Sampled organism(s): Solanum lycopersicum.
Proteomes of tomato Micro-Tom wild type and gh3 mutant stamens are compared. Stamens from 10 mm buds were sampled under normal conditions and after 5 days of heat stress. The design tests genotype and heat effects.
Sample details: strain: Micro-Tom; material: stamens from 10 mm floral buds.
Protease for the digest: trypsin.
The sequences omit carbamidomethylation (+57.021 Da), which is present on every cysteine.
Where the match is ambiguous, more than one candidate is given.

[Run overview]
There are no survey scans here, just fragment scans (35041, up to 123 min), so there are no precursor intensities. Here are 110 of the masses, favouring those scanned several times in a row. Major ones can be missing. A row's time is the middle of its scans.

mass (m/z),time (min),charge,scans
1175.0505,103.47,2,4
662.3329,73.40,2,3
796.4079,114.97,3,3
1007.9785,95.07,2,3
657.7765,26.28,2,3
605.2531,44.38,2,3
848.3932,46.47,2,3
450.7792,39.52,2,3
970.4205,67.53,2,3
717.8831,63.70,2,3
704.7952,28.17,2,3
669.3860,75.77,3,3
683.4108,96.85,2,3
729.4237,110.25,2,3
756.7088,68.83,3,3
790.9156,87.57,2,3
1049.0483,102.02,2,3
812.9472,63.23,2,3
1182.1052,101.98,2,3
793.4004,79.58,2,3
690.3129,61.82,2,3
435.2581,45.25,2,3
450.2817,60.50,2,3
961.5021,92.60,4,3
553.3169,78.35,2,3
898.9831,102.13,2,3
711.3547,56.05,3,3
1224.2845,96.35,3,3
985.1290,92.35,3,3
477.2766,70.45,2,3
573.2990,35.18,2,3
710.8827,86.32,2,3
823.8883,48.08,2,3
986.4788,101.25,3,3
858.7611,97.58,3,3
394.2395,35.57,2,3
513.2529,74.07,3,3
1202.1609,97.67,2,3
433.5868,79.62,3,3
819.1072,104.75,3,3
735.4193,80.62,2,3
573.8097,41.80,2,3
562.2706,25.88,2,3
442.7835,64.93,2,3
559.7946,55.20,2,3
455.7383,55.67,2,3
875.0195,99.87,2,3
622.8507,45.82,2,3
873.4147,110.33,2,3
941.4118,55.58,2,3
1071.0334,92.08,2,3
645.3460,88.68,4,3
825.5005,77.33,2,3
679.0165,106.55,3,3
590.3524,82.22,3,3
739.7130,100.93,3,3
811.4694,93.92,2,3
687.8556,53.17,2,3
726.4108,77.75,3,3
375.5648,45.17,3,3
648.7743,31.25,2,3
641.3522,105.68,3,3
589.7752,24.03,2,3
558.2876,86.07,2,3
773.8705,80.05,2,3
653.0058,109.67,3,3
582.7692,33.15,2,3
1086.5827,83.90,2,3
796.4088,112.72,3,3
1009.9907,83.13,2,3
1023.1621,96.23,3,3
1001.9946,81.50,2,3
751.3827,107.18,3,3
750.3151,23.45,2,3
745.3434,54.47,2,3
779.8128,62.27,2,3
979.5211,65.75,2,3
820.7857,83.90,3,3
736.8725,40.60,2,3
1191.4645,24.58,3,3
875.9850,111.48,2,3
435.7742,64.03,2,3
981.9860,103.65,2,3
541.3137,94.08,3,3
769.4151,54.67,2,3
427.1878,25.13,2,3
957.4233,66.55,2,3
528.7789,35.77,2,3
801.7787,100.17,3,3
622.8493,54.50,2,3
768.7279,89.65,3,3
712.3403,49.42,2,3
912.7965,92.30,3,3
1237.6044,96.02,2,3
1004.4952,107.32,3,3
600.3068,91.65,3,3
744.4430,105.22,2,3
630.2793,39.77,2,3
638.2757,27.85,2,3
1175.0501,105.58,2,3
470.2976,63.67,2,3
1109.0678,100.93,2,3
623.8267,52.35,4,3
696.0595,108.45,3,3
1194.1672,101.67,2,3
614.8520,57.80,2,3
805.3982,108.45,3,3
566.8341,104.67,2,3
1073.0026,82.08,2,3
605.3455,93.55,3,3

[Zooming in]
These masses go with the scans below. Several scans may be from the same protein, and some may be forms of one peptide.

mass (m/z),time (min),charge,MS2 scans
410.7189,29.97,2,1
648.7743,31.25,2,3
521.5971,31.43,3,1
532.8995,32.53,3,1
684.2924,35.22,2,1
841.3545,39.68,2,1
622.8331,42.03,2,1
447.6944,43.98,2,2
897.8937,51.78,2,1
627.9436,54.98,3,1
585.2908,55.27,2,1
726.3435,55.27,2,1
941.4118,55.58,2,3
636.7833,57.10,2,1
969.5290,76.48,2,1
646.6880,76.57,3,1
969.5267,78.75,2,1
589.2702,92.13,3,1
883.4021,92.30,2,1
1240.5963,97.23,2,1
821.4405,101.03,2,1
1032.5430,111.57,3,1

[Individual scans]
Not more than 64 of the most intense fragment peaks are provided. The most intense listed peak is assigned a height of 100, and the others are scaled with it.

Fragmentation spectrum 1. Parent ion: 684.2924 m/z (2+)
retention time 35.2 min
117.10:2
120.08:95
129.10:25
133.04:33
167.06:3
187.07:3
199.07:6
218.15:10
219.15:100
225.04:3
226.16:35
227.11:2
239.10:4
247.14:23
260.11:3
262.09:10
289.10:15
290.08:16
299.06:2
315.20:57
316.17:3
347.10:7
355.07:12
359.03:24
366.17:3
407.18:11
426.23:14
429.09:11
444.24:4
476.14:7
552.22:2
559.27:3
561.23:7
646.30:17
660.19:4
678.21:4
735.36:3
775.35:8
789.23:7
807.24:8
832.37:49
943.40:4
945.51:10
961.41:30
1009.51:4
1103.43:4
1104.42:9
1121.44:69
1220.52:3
Matched peaks: 218.15 y2, 315.20 y3, 444.24 y4, 559.27 y5, 646.30 y6, 775.35 y7, 832.37 y8, 961.41 y9, 1121.44 y10, 561.23 y10++, 1220.52 y11, 247.14 b2, 407.18 b3, 426.23 y4-H2O, 943.40 y9-H2O, 1103.43 y10-H2O, 1104.42 y10-NH3, 552.22 y10-H2O++, 219.15 a2, 187.07 internal EG, 226.16 internal PK, 260.11 internal VC, 262.09 internal CE-CO, 290.08 internal CE, 347.10 internal CEG, 476.14 internal CEGE, 120.08 F immonium, 133.04 C(cam) immonium
Best candidate: FVCEGESDEPKA
ID confidence: 0.99
Source protein: Wound-induced proteinase inhibitor 2 (P05119)

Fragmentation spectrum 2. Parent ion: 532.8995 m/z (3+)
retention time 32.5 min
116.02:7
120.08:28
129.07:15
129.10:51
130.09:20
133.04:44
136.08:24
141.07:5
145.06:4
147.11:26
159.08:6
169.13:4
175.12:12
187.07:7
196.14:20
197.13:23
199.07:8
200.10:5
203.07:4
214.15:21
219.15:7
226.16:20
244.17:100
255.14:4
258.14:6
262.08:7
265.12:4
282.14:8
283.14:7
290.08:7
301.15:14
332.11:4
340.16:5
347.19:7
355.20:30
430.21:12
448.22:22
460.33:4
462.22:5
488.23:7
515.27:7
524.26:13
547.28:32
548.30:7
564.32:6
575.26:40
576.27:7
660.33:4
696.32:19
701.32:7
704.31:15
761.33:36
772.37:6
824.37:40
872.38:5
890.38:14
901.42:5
Matched peaks: 147.11 y1, 244.17 y2, 488.23 y4, 575.26 y5, 704.31 y6, 761.33 y7, 890.38 y8, 301.15 b3, 448.22 b4, 547.28 b5, 129.10 y1-H2O, 130.09 y1-NH3, 226.16 y2-H2O, 355.20 y3-H2O, 283.14 b3-H2O, 430.21 b4-H2O, 145.06 a2, 159.08 internal EG-CO, 187.07 internal EG, 203.07 internal SD, 262.08 internal CE-CO, 290.08 internal CE, 332.11 internal ESD, 120.08 F immonium, 133.04 C(cam) immonium
Best candidate: DGKFVCEGESDEPK
ID confidence: 0.99
Source protein: Wound-induced proteinase inhibitor 2 (P05119)
Probable co-eluting peptide: QIGAYADAEK, 2+, precursor 533.26. Ions: 347.19 y3, 462.22 y4, 696.32 y6, 824.37 y8

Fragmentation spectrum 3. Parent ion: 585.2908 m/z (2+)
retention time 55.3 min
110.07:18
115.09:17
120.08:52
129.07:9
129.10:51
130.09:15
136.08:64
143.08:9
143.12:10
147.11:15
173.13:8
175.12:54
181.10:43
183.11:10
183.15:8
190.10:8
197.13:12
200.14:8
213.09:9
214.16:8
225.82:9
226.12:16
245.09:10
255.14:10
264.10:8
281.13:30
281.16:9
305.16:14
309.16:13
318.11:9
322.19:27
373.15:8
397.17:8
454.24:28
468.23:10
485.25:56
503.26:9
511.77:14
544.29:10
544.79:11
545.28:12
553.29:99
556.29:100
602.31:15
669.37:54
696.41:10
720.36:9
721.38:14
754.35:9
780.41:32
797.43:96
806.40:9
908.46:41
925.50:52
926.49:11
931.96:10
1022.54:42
Matched peaks: 175.12 y1, 322.19 y2, 485.25 y3, 556.29 y4, 669.37 y5, 797.43 y6, 925.50 y7, 1022.54 y8, 511.77 y8++, 245.09 b2, 305.16 y2-NH3, 780.41 y6-NH3, 908.46 y7-NH3, 503.26 y8-NH3++, 181.10 b2-CH4SO, 309.16 b3-CH4SO, 553.29 p-CH4SO++, 226.12 internal PQ, 120.08 F immonium, 136.08 Y immonium
Best candidate: M[+15.9949]PQQLAYFR
ID confidence: 0.99
Source protein: Cutin-deficient 1 protein (CD1, G1DEX3)

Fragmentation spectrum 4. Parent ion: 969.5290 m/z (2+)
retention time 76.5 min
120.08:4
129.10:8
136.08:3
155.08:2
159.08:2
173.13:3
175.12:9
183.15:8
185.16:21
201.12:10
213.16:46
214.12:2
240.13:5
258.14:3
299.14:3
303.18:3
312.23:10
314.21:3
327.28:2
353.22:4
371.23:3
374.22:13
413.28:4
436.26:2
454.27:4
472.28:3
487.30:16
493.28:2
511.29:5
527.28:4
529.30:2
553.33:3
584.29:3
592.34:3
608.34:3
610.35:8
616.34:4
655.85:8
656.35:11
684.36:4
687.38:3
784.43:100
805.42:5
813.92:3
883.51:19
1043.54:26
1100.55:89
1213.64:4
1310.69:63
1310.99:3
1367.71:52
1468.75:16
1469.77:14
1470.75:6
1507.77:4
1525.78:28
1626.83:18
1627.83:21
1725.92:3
Matched peaks: 175.12 y1, 303.18 y2, 374.22 y3, 487.30 y4, 616.34 y5, 687.38 y6, 784.43 y7, 883.51 y8, 1043.54 y9, 1100.55 y10, 1213.64 y11, 1310.69 y12, 655.85 y12++, 1367.71 y13, 684.36 y13++, 1468.75 y14, 1525.78 y15, 1626.83 y16, 813.92 y16++, 1725.92 y17, 213.16 b2, 312.23 b3, 413.28 b4, 1507.77 y15-H2O, 805.42 y16-NH3++, 553.33 b6-H2O, 610.35 b7-H2O, 185.16 a2, 155.08 internal GP, 159.08 internal TG, 173.13 internal VT-CO, 201.12 internal VT, 240.13 internal VTG-H2O, 258.14 internal VTG, 314.21 internal LVT, 371.23 internal LVTG, 656.35 y12++ isotope, 1627.83 y16 isotope
Best candidate: VLVTGTGPIGCVPAELAQR
ID confidence: 0.50
Other possibilities: VIVTGTGPLGCVPAELAQR 0.50
I/L variants: identical fragment masses.
Source protein: Cutin-deficient 1 protein (CD1, G1DEX3)

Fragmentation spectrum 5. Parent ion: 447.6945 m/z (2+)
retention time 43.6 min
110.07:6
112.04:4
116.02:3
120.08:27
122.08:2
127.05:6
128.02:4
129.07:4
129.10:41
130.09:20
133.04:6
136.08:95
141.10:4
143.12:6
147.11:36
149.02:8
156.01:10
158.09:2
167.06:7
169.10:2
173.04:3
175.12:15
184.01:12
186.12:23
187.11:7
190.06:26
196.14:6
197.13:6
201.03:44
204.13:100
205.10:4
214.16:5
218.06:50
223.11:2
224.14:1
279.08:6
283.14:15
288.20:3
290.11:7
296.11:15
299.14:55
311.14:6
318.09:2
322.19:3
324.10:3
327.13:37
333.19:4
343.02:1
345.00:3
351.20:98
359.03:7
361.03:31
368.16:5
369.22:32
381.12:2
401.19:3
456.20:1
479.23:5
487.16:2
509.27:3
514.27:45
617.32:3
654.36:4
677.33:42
Matched peaks: 147.11 y1, 204.13 y2, 351.20 y3, 514.27 y4, 677.33 y5, 218.06 b2, 381.12 b3, 129.10 y1-H2O, 130.09 y1-NH3, 186.12 y2-H2O, 187.11 y2-NH3, 333.19 y3-H2O, 190.06 a2, 205.10 internal FG, 283.14 internal YF-CO, 296.11 internal CY-CO, 299.14 internal YY-CO, 311.14 internal YF, 324.10 internal CY, 327.13 internal YY, 368.16 internal YFG, 487.16 internal CYY, 120.08 F immonium, 133.04 C(cam) immonium, 136.08 Y immonium
Best candidate: GCYYFGK
ID confidence: 0.99
Source protein: Wound-induced proteinase inhibitor 2 (P05119)

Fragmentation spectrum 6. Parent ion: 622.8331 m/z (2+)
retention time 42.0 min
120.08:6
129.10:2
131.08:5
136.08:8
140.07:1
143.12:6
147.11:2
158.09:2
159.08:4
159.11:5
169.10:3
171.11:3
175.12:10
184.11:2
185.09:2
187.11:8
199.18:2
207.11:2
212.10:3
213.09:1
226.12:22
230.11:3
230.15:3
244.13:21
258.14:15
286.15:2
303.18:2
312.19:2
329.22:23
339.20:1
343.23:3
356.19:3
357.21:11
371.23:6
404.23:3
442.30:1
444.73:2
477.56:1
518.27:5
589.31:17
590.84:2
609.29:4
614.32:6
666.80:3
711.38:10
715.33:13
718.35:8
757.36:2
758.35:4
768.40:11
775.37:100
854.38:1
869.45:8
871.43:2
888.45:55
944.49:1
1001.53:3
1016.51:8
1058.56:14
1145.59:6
Matched peaks: 175.12 y1, 303.18 y2, 404.23 y3, 518.27 y4, 589.31 y5, 718.35 y6, 775.37 y7, 888.45 y8, 444.73 y8++, 1001.53 y9, 1058.56 y10, 1145.59 y11, 187.11 b2, 244.13 b3, 357.21 b4, 158.09 y1-NH3, 286.15 y2-NH3, 757.36 y7-H2O, 758.35 y7-NH3, 871.43 y8-NH3, 169.10 b2-H2O, 226.12 b3-H2O, 339.20 b4-H2O, 159.11 a2, 329.22 a4, 614.32 p-NH3++, 143.12 internal GL-CO, 171.11 internal GL, 258.14 internal SGL, 371.23 internal SGLI
Best candidate: VSGLIGEANTQR
ID confidence: 0.99
Source protein: Cutin-deficient 1 protein (CD1, G1DEX3)
Probable co-eluting peptide: QTFTGPPENVR, 2+, precursor 623.31. Ions: 230.11 b2, 711.38 y6, 768.40 y7, 869.45 y8, 1016.51 y9

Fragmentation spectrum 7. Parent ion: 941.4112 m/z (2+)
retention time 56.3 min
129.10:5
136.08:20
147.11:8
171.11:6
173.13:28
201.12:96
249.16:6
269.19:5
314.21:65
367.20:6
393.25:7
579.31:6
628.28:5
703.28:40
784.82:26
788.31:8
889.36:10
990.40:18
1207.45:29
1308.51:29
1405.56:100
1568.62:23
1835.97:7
Matched peaks: 147.11 y1, 367.20 y3, 628.28 y5, 788.31 y6, 889.36 y7, 990.40 y8, 1207.45 y10, 1308.51 y11, 1405.56 y12, 703.28 y12++, 1568.62 y13, 784.82 y13++, 201.12 b2, 314.21 b3, 129.10 y1-H2O, 173.13 a2, 136.08 Y immonium
Best candidate: SLIYPTGCTTCCTGYK
ID confidence: 0.99
Source protein: Wound-induced proteinase inhibitor 2 (P05119)

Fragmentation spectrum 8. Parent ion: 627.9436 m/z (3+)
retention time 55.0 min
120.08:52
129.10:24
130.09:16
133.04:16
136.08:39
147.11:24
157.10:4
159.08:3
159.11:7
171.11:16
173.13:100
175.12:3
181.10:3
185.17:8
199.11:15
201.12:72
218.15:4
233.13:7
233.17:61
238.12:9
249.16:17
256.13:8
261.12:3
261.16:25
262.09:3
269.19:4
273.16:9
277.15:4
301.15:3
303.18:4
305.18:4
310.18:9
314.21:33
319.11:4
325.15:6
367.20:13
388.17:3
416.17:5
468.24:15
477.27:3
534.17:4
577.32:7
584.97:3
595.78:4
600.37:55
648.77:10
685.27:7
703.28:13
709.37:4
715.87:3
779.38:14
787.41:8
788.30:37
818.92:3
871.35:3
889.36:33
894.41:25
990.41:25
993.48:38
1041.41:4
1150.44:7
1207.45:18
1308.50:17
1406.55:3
Same neutral mass as scan 7, at another charge. Shared peaks include that scan's y1, y3, y6, y7, y8, y10, y11 and y12++.
Matched peaks: 147.11 y1, 310.18 y2, 367.20 y3, 468.24 y4, 788.30 y6, 889.36 y7, 990.41 y8, 1150.44 y9, 1207.45 y10, 1308.50 y11, 703.28 y12++, 201.12 b2, 314.21 b3, 477.27 b4, 993.48 b9, 129.10 y1-H2O, 130.09 y1-NH3, 871.35 y7-H2O, 173.13 a2, 159.08 internal TG, 171.11 internal PT-CO, 181.10 internal PT-H2O, 199.11 internal PT, 233.13 internal YP-CO, 238.12 internal PTG-H2O, 249.16 internal IY-CO, 256.13 internal PTG, 261.12 internal YP, 262.09 internal CT, 277.15 internal IY, 319.11 internal TGC, 133.04 C(cam) immonium, 136.08 Y immonium
Best candidate: SLIYPTGCTTCCTGYK
ID confidence: 0.99
Source protein: Wound-induced proteinase inhibitor 2 (P05119)

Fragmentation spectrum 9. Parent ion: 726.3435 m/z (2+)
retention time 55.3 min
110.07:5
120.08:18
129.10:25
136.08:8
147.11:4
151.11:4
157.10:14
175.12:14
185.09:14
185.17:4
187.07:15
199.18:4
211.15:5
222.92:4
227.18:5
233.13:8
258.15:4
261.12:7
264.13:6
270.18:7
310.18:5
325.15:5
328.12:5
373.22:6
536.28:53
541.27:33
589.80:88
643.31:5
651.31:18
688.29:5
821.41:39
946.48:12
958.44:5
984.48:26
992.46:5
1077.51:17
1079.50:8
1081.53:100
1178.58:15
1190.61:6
Matched peaks: 175.12 y1, 373.22 y3, 536.28 y4, 651.31 y5, 821.41 y7, 984.48 y8, 1081.53 y9, 541.27 y9++, 1178.58 y10, 589.80 y10++, 187.07 b2, 688.29 b7, 157.10 internal SP-CO, 185.09 internal SP, 233.13 internal PY-CO, 261.12 internal PY, 643.31 internal PPYGID, 136.08 Y immonium
Best candidate: ADSPPYGIDYPTR
ID confidence: 0.99
Source protein: Cutin-deficient 1 protein (CD1, G1DEX3)

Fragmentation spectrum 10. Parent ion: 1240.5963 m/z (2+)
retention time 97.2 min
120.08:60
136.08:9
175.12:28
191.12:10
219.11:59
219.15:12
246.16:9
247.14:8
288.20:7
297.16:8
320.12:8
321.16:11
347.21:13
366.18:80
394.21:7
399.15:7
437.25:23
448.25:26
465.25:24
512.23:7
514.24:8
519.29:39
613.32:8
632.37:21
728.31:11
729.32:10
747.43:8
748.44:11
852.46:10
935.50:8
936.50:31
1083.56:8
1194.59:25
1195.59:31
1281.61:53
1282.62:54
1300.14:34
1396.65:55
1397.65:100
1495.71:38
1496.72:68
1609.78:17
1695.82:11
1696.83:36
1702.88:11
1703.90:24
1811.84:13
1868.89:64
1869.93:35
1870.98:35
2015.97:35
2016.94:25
Matched peaks: 175.12 y1, 246.16 y2, 347.21 y3, 448.25 y4, 519.29 y5, 632.37 y6, 1195.59 y11, 1282.62 y12, 1397.65 y13, 1496.72 y14, 1609.78 y15, 1696.83 y16, 1811.84 y17, 1868.89 y18, 2015.97 y19, 219.11 b2, 366.18 b3, 465.25 b4, 1083.56 b10, 191.12 a2, 437.25 a4, 219.15 internal FV-CO, 247.14 internal FV, 320.12 internal FGD, 394.21 internal FFV, 120.08 F immonium, 136.08 Y immonium
Best candidate: AFFVFGDSLVDSGNN[+0.9840]NYLATTAR
ID confidence: 0.25
Other possibilities: AFFVFGDSLVDSGNNN[+0.9840]YLATTAR 0.20; AFFVFGDSLVDSGN[+0.9840]NNYLATTAR 0.20
Positional isomers that this scan does not fully resolve.
Source protein: Cutin-deficient 1 protein (CD1, G1DEX3), if the peptide is right

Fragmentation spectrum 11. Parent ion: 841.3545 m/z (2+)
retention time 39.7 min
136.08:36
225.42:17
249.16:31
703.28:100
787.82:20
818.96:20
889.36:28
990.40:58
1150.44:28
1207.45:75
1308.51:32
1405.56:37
Against scan 7, the neutral mass is about 200.11 Da lighter. Recurring here: that scan's y7, y8, y10, y11, y12 and y12++.
Matched peaks: 889.36 y7, 990.40 y8, 1150.44 y9, 1207.45 y10, 1308.51 y11, 1405.56 y12, 703.28 y12++, 249.16 a2, 136.08 Y immonium
Best candidate: IYPTGCTTCCTGYK
ID confidence: 0.90
Source protein: Wound-induced proteinase inhibitor 2 (P05119) (or a close relative)

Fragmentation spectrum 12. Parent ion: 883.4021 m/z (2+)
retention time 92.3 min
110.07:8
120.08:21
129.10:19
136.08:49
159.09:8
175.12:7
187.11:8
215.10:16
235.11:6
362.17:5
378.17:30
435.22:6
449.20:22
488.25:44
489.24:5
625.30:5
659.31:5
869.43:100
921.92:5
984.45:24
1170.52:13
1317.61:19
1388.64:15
Matched peaks: 175.12 y1, 488.25 y4, 625.30 y5, 869.43 y7, 435.22 y7++, 984.45 y8, 1170.52 y9, 1317.61 y10, 659.31 y10++, 1388.64 y11, 215.10 b2, 378.17 b3, 449.20 b4, 187.11 a2, 235.11 internal YA, 110.07 H immonium, 120.08 F immonium, 136.08 Y immonium, 159.09 W immonium
Best candidate: DVYAFWDPFHPSER
ID confidence: 0.99
Source protein: Cutin-deficient 1 protein (CD1, G1DEX3)

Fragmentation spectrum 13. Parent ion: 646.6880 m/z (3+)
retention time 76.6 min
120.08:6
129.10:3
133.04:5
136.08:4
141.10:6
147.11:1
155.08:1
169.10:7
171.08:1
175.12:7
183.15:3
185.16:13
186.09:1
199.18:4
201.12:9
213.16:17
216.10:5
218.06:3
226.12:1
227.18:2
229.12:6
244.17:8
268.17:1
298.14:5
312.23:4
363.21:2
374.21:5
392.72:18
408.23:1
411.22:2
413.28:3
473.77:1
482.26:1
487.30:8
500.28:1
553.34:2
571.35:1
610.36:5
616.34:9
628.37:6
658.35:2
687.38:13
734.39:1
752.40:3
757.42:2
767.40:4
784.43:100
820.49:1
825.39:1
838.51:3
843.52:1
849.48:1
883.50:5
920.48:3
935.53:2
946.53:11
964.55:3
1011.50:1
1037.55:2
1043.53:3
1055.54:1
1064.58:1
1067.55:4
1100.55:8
Matched peaks: 175.12 y1, 374.21 y3, 487.30 y4, 616.34 y5, 687.38 y6, 784.43 y7, 392.72 y7++, 883.50 y8, 1043.53 y9, 1100.55 y10, 213.16 b2, 312.23 b3, 413.28 b4, 571.35 b6, 628.37 b7, 838.51 b9, 767.40 y7-NH3, 553.34 b6-H2O, 610.36 b7-H2O, 820.49 b9-H2O, 1037.55 b11-H2O, 185.16 a2, 141.10 internal PA-CO, 155.08 internal GP, 169.10 internal PA, 201.12 internal VT, 216.10 internal GTG, 218.06 internal GC, 268.17 internal GPI, 298.14 internal PAE, 411.22 internal PAEL, 482.26 internal PAELA, 133.04 C(cam) immonium
Best candidate: VLVTGTGPIGCVPAELAQR
ID confidence: 0.50
Other possibilities: VIVTGTGPLGCVPAELAQR 0.50
I/L variants: identical fragment masses.
Source protein: Cutin-deficient 1 protein (CD1, G1DEX3)

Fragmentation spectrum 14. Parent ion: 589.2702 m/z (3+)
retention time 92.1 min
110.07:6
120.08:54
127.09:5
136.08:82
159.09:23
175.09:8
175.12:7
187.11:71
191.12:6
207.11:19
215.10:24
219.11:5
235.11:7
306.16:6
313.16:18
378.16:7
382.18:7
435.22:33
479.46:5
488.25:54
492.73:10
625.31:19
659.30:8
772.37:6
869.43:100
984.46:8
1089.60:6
The same neutral mass as scan 12, at another charge and at about the same time. Shared peaks include scan 12's b3, y1, y4, y5, y7, y7++, y8 and y10++.
Matched peaks: 175.12 y1, 488.25 y4, 625.31 y5, 313.16 y5++, 772.37 y6, 869.43 y7, 435.22 y7++, 984.46 y8, 492.73 y8++, 659.30 y10++, 215.10 b2, 378.16 b3, 187.11 a2, 191.12 internal AF-CO, 207.11 internal YA-CO, 219.11 internal AF, 235.11 internal YA, 110.07 H immonium, 120.08 F immonium, 136.08 Y immonium, 159.09 W immonium
Best candidate: DVYAFWDPFHPSER
ID confidence: 0.99
Source protein: Cutin-deficient 1 protein (CD1, G1DEX3)

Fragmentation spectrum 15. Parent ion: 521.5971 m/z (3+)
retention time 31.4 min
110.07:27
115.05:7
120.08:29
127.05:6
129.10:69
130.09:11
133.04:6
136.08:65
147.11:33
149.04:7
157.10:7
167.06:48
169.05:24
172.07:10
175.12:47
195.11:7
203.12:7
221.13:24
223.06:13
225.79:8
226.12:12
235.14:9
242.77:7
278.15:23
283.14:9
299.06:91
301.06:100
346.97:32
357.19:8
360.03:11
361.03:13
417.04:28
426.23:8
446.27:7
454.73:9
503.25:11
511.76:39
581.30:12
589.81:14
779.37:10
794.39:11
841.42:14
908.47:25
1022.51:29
Matched peaks: 175.12 y1, 446.27 y4, 426.23 y8++, 908.47 y9, 454.73 y9++, 1022.51 y10, 511.76 y10++, 589.81 y12++, 115.05 b2, 172.07 b3, 503.25 y10-NH3++, 581.30 y12-NH3++, 110.07 H immonium
Best candidate: GGGGGVGVNGGPNHGLTR
ID confidence: 0.90
Source protein: Protein transport protein SEC23 (A0A3Q7I8Q5)

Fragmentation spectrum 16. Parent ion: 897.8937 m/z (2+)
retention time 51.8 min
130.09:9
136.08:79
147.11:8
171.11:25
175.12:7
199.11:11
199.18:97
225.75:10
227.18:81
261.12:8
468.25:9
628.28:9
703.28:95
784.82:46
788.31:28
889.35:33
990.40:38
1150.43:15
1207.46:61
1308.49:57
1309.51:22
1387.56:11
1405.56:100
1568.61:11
Compared with scan 7, this peptide measures about 87.04 Da lighter. Shared peaks include that scan's y7, y8, y10, y11, y12, y12++, y13 and y13++. Moved by the same mass: that scan's b3 to 227.18 (b2 here).
Matched peaks: 147.11 y1, 468.25 y4, 628.28 y5, 788.31 y6, 889.35 y7, 990.40 y8, 1150.43 y9, 1207.46 y10, 1308.49 y11, 1405.56 y12, 703.28 y12++, 1568.61 y13, 784.82 y13++, 227.18 b2, 130.09 y1-NH3, 1387.56 y12-H2O, 199.18 a2, 171.11 internal PT-CO, 199.11 internal PT, 261.12 internal YP, 136.08 Y immonium
Best candidate: LIYPTGCTTCCTGYK
ID confidence: 0.95
Other possibilities: IIYPTGCTTCCTGYK 0.05
I/L variants: identical fragment masses.
Source protein: Wound-induced proteinase inhibitor 2 (P05119) (or a close relative)

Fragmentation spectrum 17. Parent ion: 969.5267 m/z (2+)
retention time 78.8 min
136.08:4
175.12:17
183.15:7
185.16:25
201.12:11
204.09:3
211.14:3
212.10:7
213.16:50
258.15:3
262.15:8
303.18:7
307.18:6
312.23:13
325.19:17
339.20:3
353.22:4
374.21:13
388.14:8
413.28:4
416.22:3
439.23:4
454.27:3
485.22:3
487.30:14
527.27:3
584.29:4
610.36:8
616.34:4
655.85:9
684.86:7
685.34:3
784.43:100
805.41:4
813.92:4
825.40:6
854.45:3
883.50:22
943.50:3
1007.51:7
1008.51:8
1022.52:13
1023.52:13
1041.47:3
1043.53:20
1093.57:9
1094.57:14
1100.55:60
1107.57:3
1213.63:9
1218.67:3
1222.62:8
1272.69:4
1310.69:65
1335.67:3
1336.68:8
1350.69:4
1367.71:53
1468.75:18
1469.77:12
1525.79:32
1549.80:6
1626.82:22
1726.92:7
Matched peaks: 175.12 y1, 303.18 y2, 374.21 y3, 487.30 y4, 616.34 y5, 784.43 y7, 883.50 y8, 1043.53 y9, 1100.55 y10, 1213.63 y11, 1310.69 y12, 655.85 y12++, 1367.71 y13, 1468.75 y14, 1525.79 y15, 1626.82 y16, 813.92 y16++, 213.16 b2, 312.23 b3, 413.28 b4, 1350.69 y13-NH3, 805.41 y16-NH3++, 854.45 y17-H2O++, 610.36 b7-H2O, 185.16 a2, 183.15 internal PI-CO, 201.12 internal VT, 211.14 internal PI, 258.15 internal VTG, 325.19 internal GPIG, 527.27 internal PIGCV
Best candidate: VLVTGTGPIGCVPAELAQR
ID confidence: 0.50
Other possibilities: VIVTGTGPLGCVPAELAQR 0.50
I/L variants: identical fragment masses.
Source protein: Cutin-deficient 1 protein (CD1, G1DEX3)

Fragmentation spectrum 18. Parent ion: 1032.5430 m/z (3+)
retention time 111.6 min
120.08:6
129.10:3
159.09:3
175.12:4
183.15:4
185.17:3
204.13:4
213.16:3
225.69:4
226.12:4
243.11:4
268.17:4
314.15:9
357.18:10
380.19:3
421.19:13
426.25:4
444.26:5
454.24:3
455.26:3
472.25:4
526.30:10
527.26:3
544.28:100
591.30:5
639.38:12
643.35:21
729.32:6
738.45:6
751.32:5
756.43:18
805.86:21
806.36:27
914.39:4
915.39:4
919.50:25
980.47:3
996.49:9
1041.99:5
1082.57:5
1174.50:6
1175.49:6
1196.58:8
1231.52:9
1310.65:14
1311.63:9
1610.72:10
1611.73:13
Matched peaks: 175.12 y1, 544.28 y5, 643.35 y6, 756.43 y7, 919.50 y8, 1082.57 y9, 1310.65 y11, 213.16 b2, 455.26 b4, 526.30 b5, 639.38 b6, 738.45 b7, 527.26 y5-NH3, 185.17 a2, 243.11 internal NQ, 314.15 internal NQA, 120.08 F immonium
Best candidate: LVNQALVLMTLGGNDFVNNYYLVPNSAR
ID confidence: 0.90
Source protein: Cutin-deficient 1 protein (CD1, G1DEX3)

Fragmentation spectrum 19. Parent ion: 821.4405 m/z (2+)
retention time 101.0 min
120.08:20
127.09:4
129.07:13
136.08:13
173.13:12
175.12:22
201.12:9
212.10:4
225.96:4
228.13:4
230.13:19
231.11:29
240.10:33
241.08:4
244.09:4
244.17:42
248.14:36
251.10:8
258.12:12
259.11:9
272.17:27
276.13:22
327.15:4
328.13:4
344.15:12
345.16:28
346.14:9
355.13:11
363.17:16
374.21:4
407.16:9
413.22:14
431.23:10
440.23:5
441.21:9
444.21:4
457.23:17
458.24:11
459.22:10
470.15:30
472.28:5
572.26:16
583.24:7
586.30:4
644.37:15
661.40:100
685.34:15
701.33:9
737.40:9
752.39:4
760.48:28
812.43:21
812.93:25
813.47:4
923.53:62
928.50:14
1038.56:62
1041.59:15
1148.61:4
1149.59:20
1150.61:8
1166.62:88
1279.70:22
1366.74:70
Matched peaks: 175.12 y1, 661.40 y5, 760.48 y6, 923.53 y7, 1038.56 y8, 1166.62 y9, 1279.70 y10, 1366.74 y11, 276.13 b2, 363.17 b3, 644.37 y5-NH3, 1148.61 y9-H2O, 1149.59 y9-NH3, 258.12 b2-H2O, 259.11 b2-NH3, 345.16 b3-H2O, 346.14 b3-NH3, 458.24 b4-H2O, 459.22 b4-NH3, 586.30 b5-H2O, 701.33 b6-H2O, 248.14 a2, 812.43 p-H2O++, 173.13 internal SI-CO, 201.12 internal SI, 244.09 internal QD, 374.21 internal PYL, 444.21 internal SIQD, 120.08 F immonium, 136.08 Y immonium, 812.93 p-H2O++ isotope
Best candidate: QFSIQDYVPYLIR
ID confidence: 0.90
Source protein: Cutin-deficient 1 protein (CD1, G1DEX3)

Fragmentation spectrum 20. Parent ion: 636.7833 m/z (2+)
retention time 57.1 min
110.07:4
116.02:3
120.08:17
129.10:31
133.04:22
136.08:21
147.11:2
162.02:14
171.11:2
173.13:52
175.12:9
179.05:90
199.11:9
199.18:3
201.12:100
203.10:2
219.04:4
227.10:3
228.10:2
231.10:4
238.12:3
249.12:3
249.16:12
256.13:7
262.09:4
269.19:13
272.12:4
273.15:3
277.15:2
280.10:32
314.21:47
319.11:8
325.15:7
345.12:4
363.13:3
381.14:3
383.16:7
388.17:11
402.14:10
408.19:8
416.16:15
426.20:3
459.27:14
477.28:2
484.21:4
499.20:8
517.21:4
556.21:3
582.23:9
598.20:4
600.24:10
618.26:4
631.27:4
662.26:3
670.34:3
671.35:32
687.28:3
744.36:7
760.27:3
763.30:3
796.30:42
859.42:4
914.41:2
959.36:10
Against scan 7, the neutral mass is about 609.26 Da lighter. The peaks in common include scan 7's b2 and b3. Shifted by that mass: scan 7's y6 to 179.05 (y1 here), y7 to 280.10 (y2 here), y8 to 381.14 (y3 here), y10 to 598.20 (y5 here), y12 to 796.30 (y7 here).
Matched peaks: 179.05 y1, 280.10 y2, 381.14 y3, 598.20 y5, 796.30 y7, 959.36 y8, 201.12 b2, 314.21 b3, 262.09 y2-H2O, 363.13 y3-H2O, 173.13 a2, 171.11 internal PT-CO, 199.11 internal PT, 203.10 internal TT, 238.12 internal PTG-H2O, 249.16 internal IY-CO, 256.13 internal PTG, 277.15 internal IY, 319.11 internal TGC, 517.21 internal PTGCT, 618.26 internal PTGCTT, 133.04 C(cam) immonium, 136.08 Y immonium
Best candidate: SLIYPTGCTTC
ID confidence: 0.99
Source protein: Wound-induced proteinase inhibitor 2 (P05119)

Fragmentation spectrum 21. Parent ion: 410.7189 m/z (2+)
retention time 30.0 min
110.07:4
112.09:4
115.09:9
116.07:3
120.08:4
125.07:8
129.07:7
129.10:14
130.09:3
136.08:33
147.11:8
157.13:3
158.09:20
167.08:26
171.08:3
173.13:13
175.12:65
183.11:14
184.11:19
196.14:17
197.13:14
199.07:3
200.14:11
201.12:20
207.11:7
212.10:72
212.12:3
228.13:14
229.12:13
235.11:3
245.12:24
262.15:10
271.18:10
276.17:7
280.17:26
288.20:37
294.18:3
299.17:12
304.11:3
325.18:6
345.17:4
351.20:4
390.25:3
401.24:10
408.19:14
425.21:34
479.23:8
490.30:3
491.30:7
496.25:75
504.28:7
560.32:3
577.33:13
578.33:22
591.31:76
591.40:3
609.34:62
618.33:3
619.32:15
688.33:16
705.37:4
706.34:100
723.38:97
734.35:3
Matched peaks: 175.12 y1, 262.15 y2, 425.21 y3, 496.25 y4, 609.34 y5, 723.38 y6, 212.10 b2, 325.18 b3, 158.09 y1-NH3, 245.12 y2-NH3, 408.19 y3-NH3, 479.23 y4-NH3, 705.37 y6-H2O, 184.11 a2, 200.14 internal NI-CO, 207.11 internal AY-CO, 228.13 internal NI, 235.11 internal AY, 299.17 internal NIA, 112.09 R-NH3 immonium, 136.08 Y immonium
Best candidate: PNIAYSR
ID confidence: 0.99
Source protein: Wound-induced proteinase inhibitor 2 (P05119)

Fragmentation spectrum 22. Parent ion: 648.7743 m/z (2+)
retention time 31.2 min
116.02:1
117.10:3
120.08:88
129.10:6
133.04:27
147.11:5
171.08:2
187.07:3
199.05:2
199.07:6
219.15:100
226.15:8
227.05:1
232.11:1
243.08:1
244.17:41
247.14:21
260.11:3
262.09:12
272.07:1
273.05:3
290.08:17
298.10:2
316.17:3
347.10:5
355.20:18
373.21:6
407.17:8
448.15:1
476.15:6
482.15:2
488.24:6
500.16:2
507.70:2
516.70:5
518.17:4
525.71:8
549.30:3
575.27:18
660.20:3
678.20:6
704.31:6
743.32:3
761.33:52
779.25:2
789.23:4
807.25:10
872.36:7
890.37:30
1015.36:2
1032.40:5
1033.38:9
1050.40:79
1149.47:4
Against scan 1, the neutral mass is about 71.04 Da lighter. Shared peaks include that scan's b2 and b3. Moved by the same mass: that scan's y2 to 147.11 (y1 here), y3 to 244.17 (y2 here), y4 to 373.21 (y3 here), y5 to 488.24 (y4 here), y6 to 575.27 (y5 here).
Matched peaks: 147.11 y1, 244.17 y2, 373.21 y3, 488.24 y4, 575.27 y5, 704.31 y6, 761.33 y7, 890.37 y8, 1050.40 y9, 525.71 y9++, 1149.47 y10, 247.14 b2, 407.17 b3, 129.10 y1-H2O, 226.15 y2-H2O, 355.20 y3-H2O, 743.32 y7-H2O, 872.36 y8-H2O, 1032.40 y9-H2O, 1033.38 y9-NH3, 516.70 y9-H2O++, 219.15 a2, 187.07 internal EG, 232.11 internal VC-CO, 260.11 internal VC, 262.09 internal CE-CO, 272.07 internal CE-H2O, 290.08 internal CE, 347.10 internal CEG, 476.15 internal CEGE, 120.08 F immonium, 133.04 C(cam) immonium
Best candidate: FVCEGESDEPK
ID confidence: 0.99
Source protein: Wound-induced proteinase inhibitor 2 (P05119)

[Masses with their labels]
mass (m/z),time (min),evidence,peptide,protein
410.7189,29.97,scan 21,PNIAYSR,Wound-induced proteinase inhibitor 2 (P05119)
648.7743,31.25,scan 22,FVCEGESDEPK,Wound-induced proteinase inhibitor 2 (P05119)
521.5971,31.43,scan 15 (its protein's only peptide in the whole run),GGGGGVGVNGGPNHGLTR,Protein transport protein SEC23 (A0A3Q7I8Q5) (rests on one peptide)
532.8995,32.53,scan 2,DGKFVCEGESDEPK,Wound-induced proteinase inhibitor 2 (P05119)
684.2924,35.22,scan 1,FVCEGESDEPKA,Wound-induced proteinase inhibitor 2 (P05119)
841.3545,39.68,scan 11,IYPTGCTTCCTGYK,Wound-induced proteinase inhibitor 2 (P05119) (or a close relative)
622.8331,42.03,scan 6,VSGLIGEANTQR,CD1
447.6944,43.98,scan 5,GCYYFGK,Wound-induced proteinase inhibitor 2 (P05119)
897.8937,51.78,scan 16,LIYPTGCTTCCTGYK,Wound-induced proteinase inhibitor 2 (P05119) (or a close relative)
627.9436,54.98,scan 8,SLIYPTGCTTCCTGYK,Wound-induced proteinase inhibitor 2 (P05119)
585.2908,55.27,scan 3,M[+15.9949]PQQLAYFR,CD1
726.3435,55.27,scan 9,ADSPPYGIDYPTR,CD1
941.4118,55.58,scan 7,SLIYPTGCTTCCTGYK,Wound-induced proteinase inhibitor 2 (P05119)
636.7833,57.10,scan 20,SLIYPTGCTTC,Wound-induced proteinase inhibitor 2 (P05119)
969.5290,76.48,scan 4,VLVTGTGPIGCVPAELAQR (I or L uncertain),CD1
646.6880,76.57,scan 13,VLVTGTGPIGCVPAELAQR (I or L uncertain),CD1
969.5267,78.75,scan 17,VLVTGTGPIGCVPAELAQR (I or L uncertain),CD1
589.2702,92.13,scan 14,DVYAFWDPFHPSER,CD1
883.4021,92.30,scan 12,DVYAFWDPFHPSER,CD1
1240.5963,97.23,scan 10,AFFVFGDSLVDSGNN[+0.9840]NYLATTAR (only a guess),"CD1, if the peptide is right"
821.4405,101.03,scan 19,QFSIQDYVPYLIR,CD1
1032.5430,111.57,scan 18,LVNQALVLMTLGGNDFVNNYYLVPNSAR,CD1

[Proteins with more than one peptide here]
- Scans 1, 2, 5, 7, 8, 11, 16, 20, 21 and 22: 9 peptides of Wound-induced proteinase inhibitor 2 (P05119). These scans cover residues 91-97 and 105-142 of its 148 residues. 2 of the peptides could also come from a close relative.
- Scans 3, 4, 6, 9, 12, 13, 14, 17, 18 and 19: 7 peptides of Cutin-deficient 1 protein (CD1, G1DEX3). These scans cover residues 48-60, 126-134, 140-179, 182-194, 211-229 and 317-330 of its 362 residues. Scan 10 may belong here too.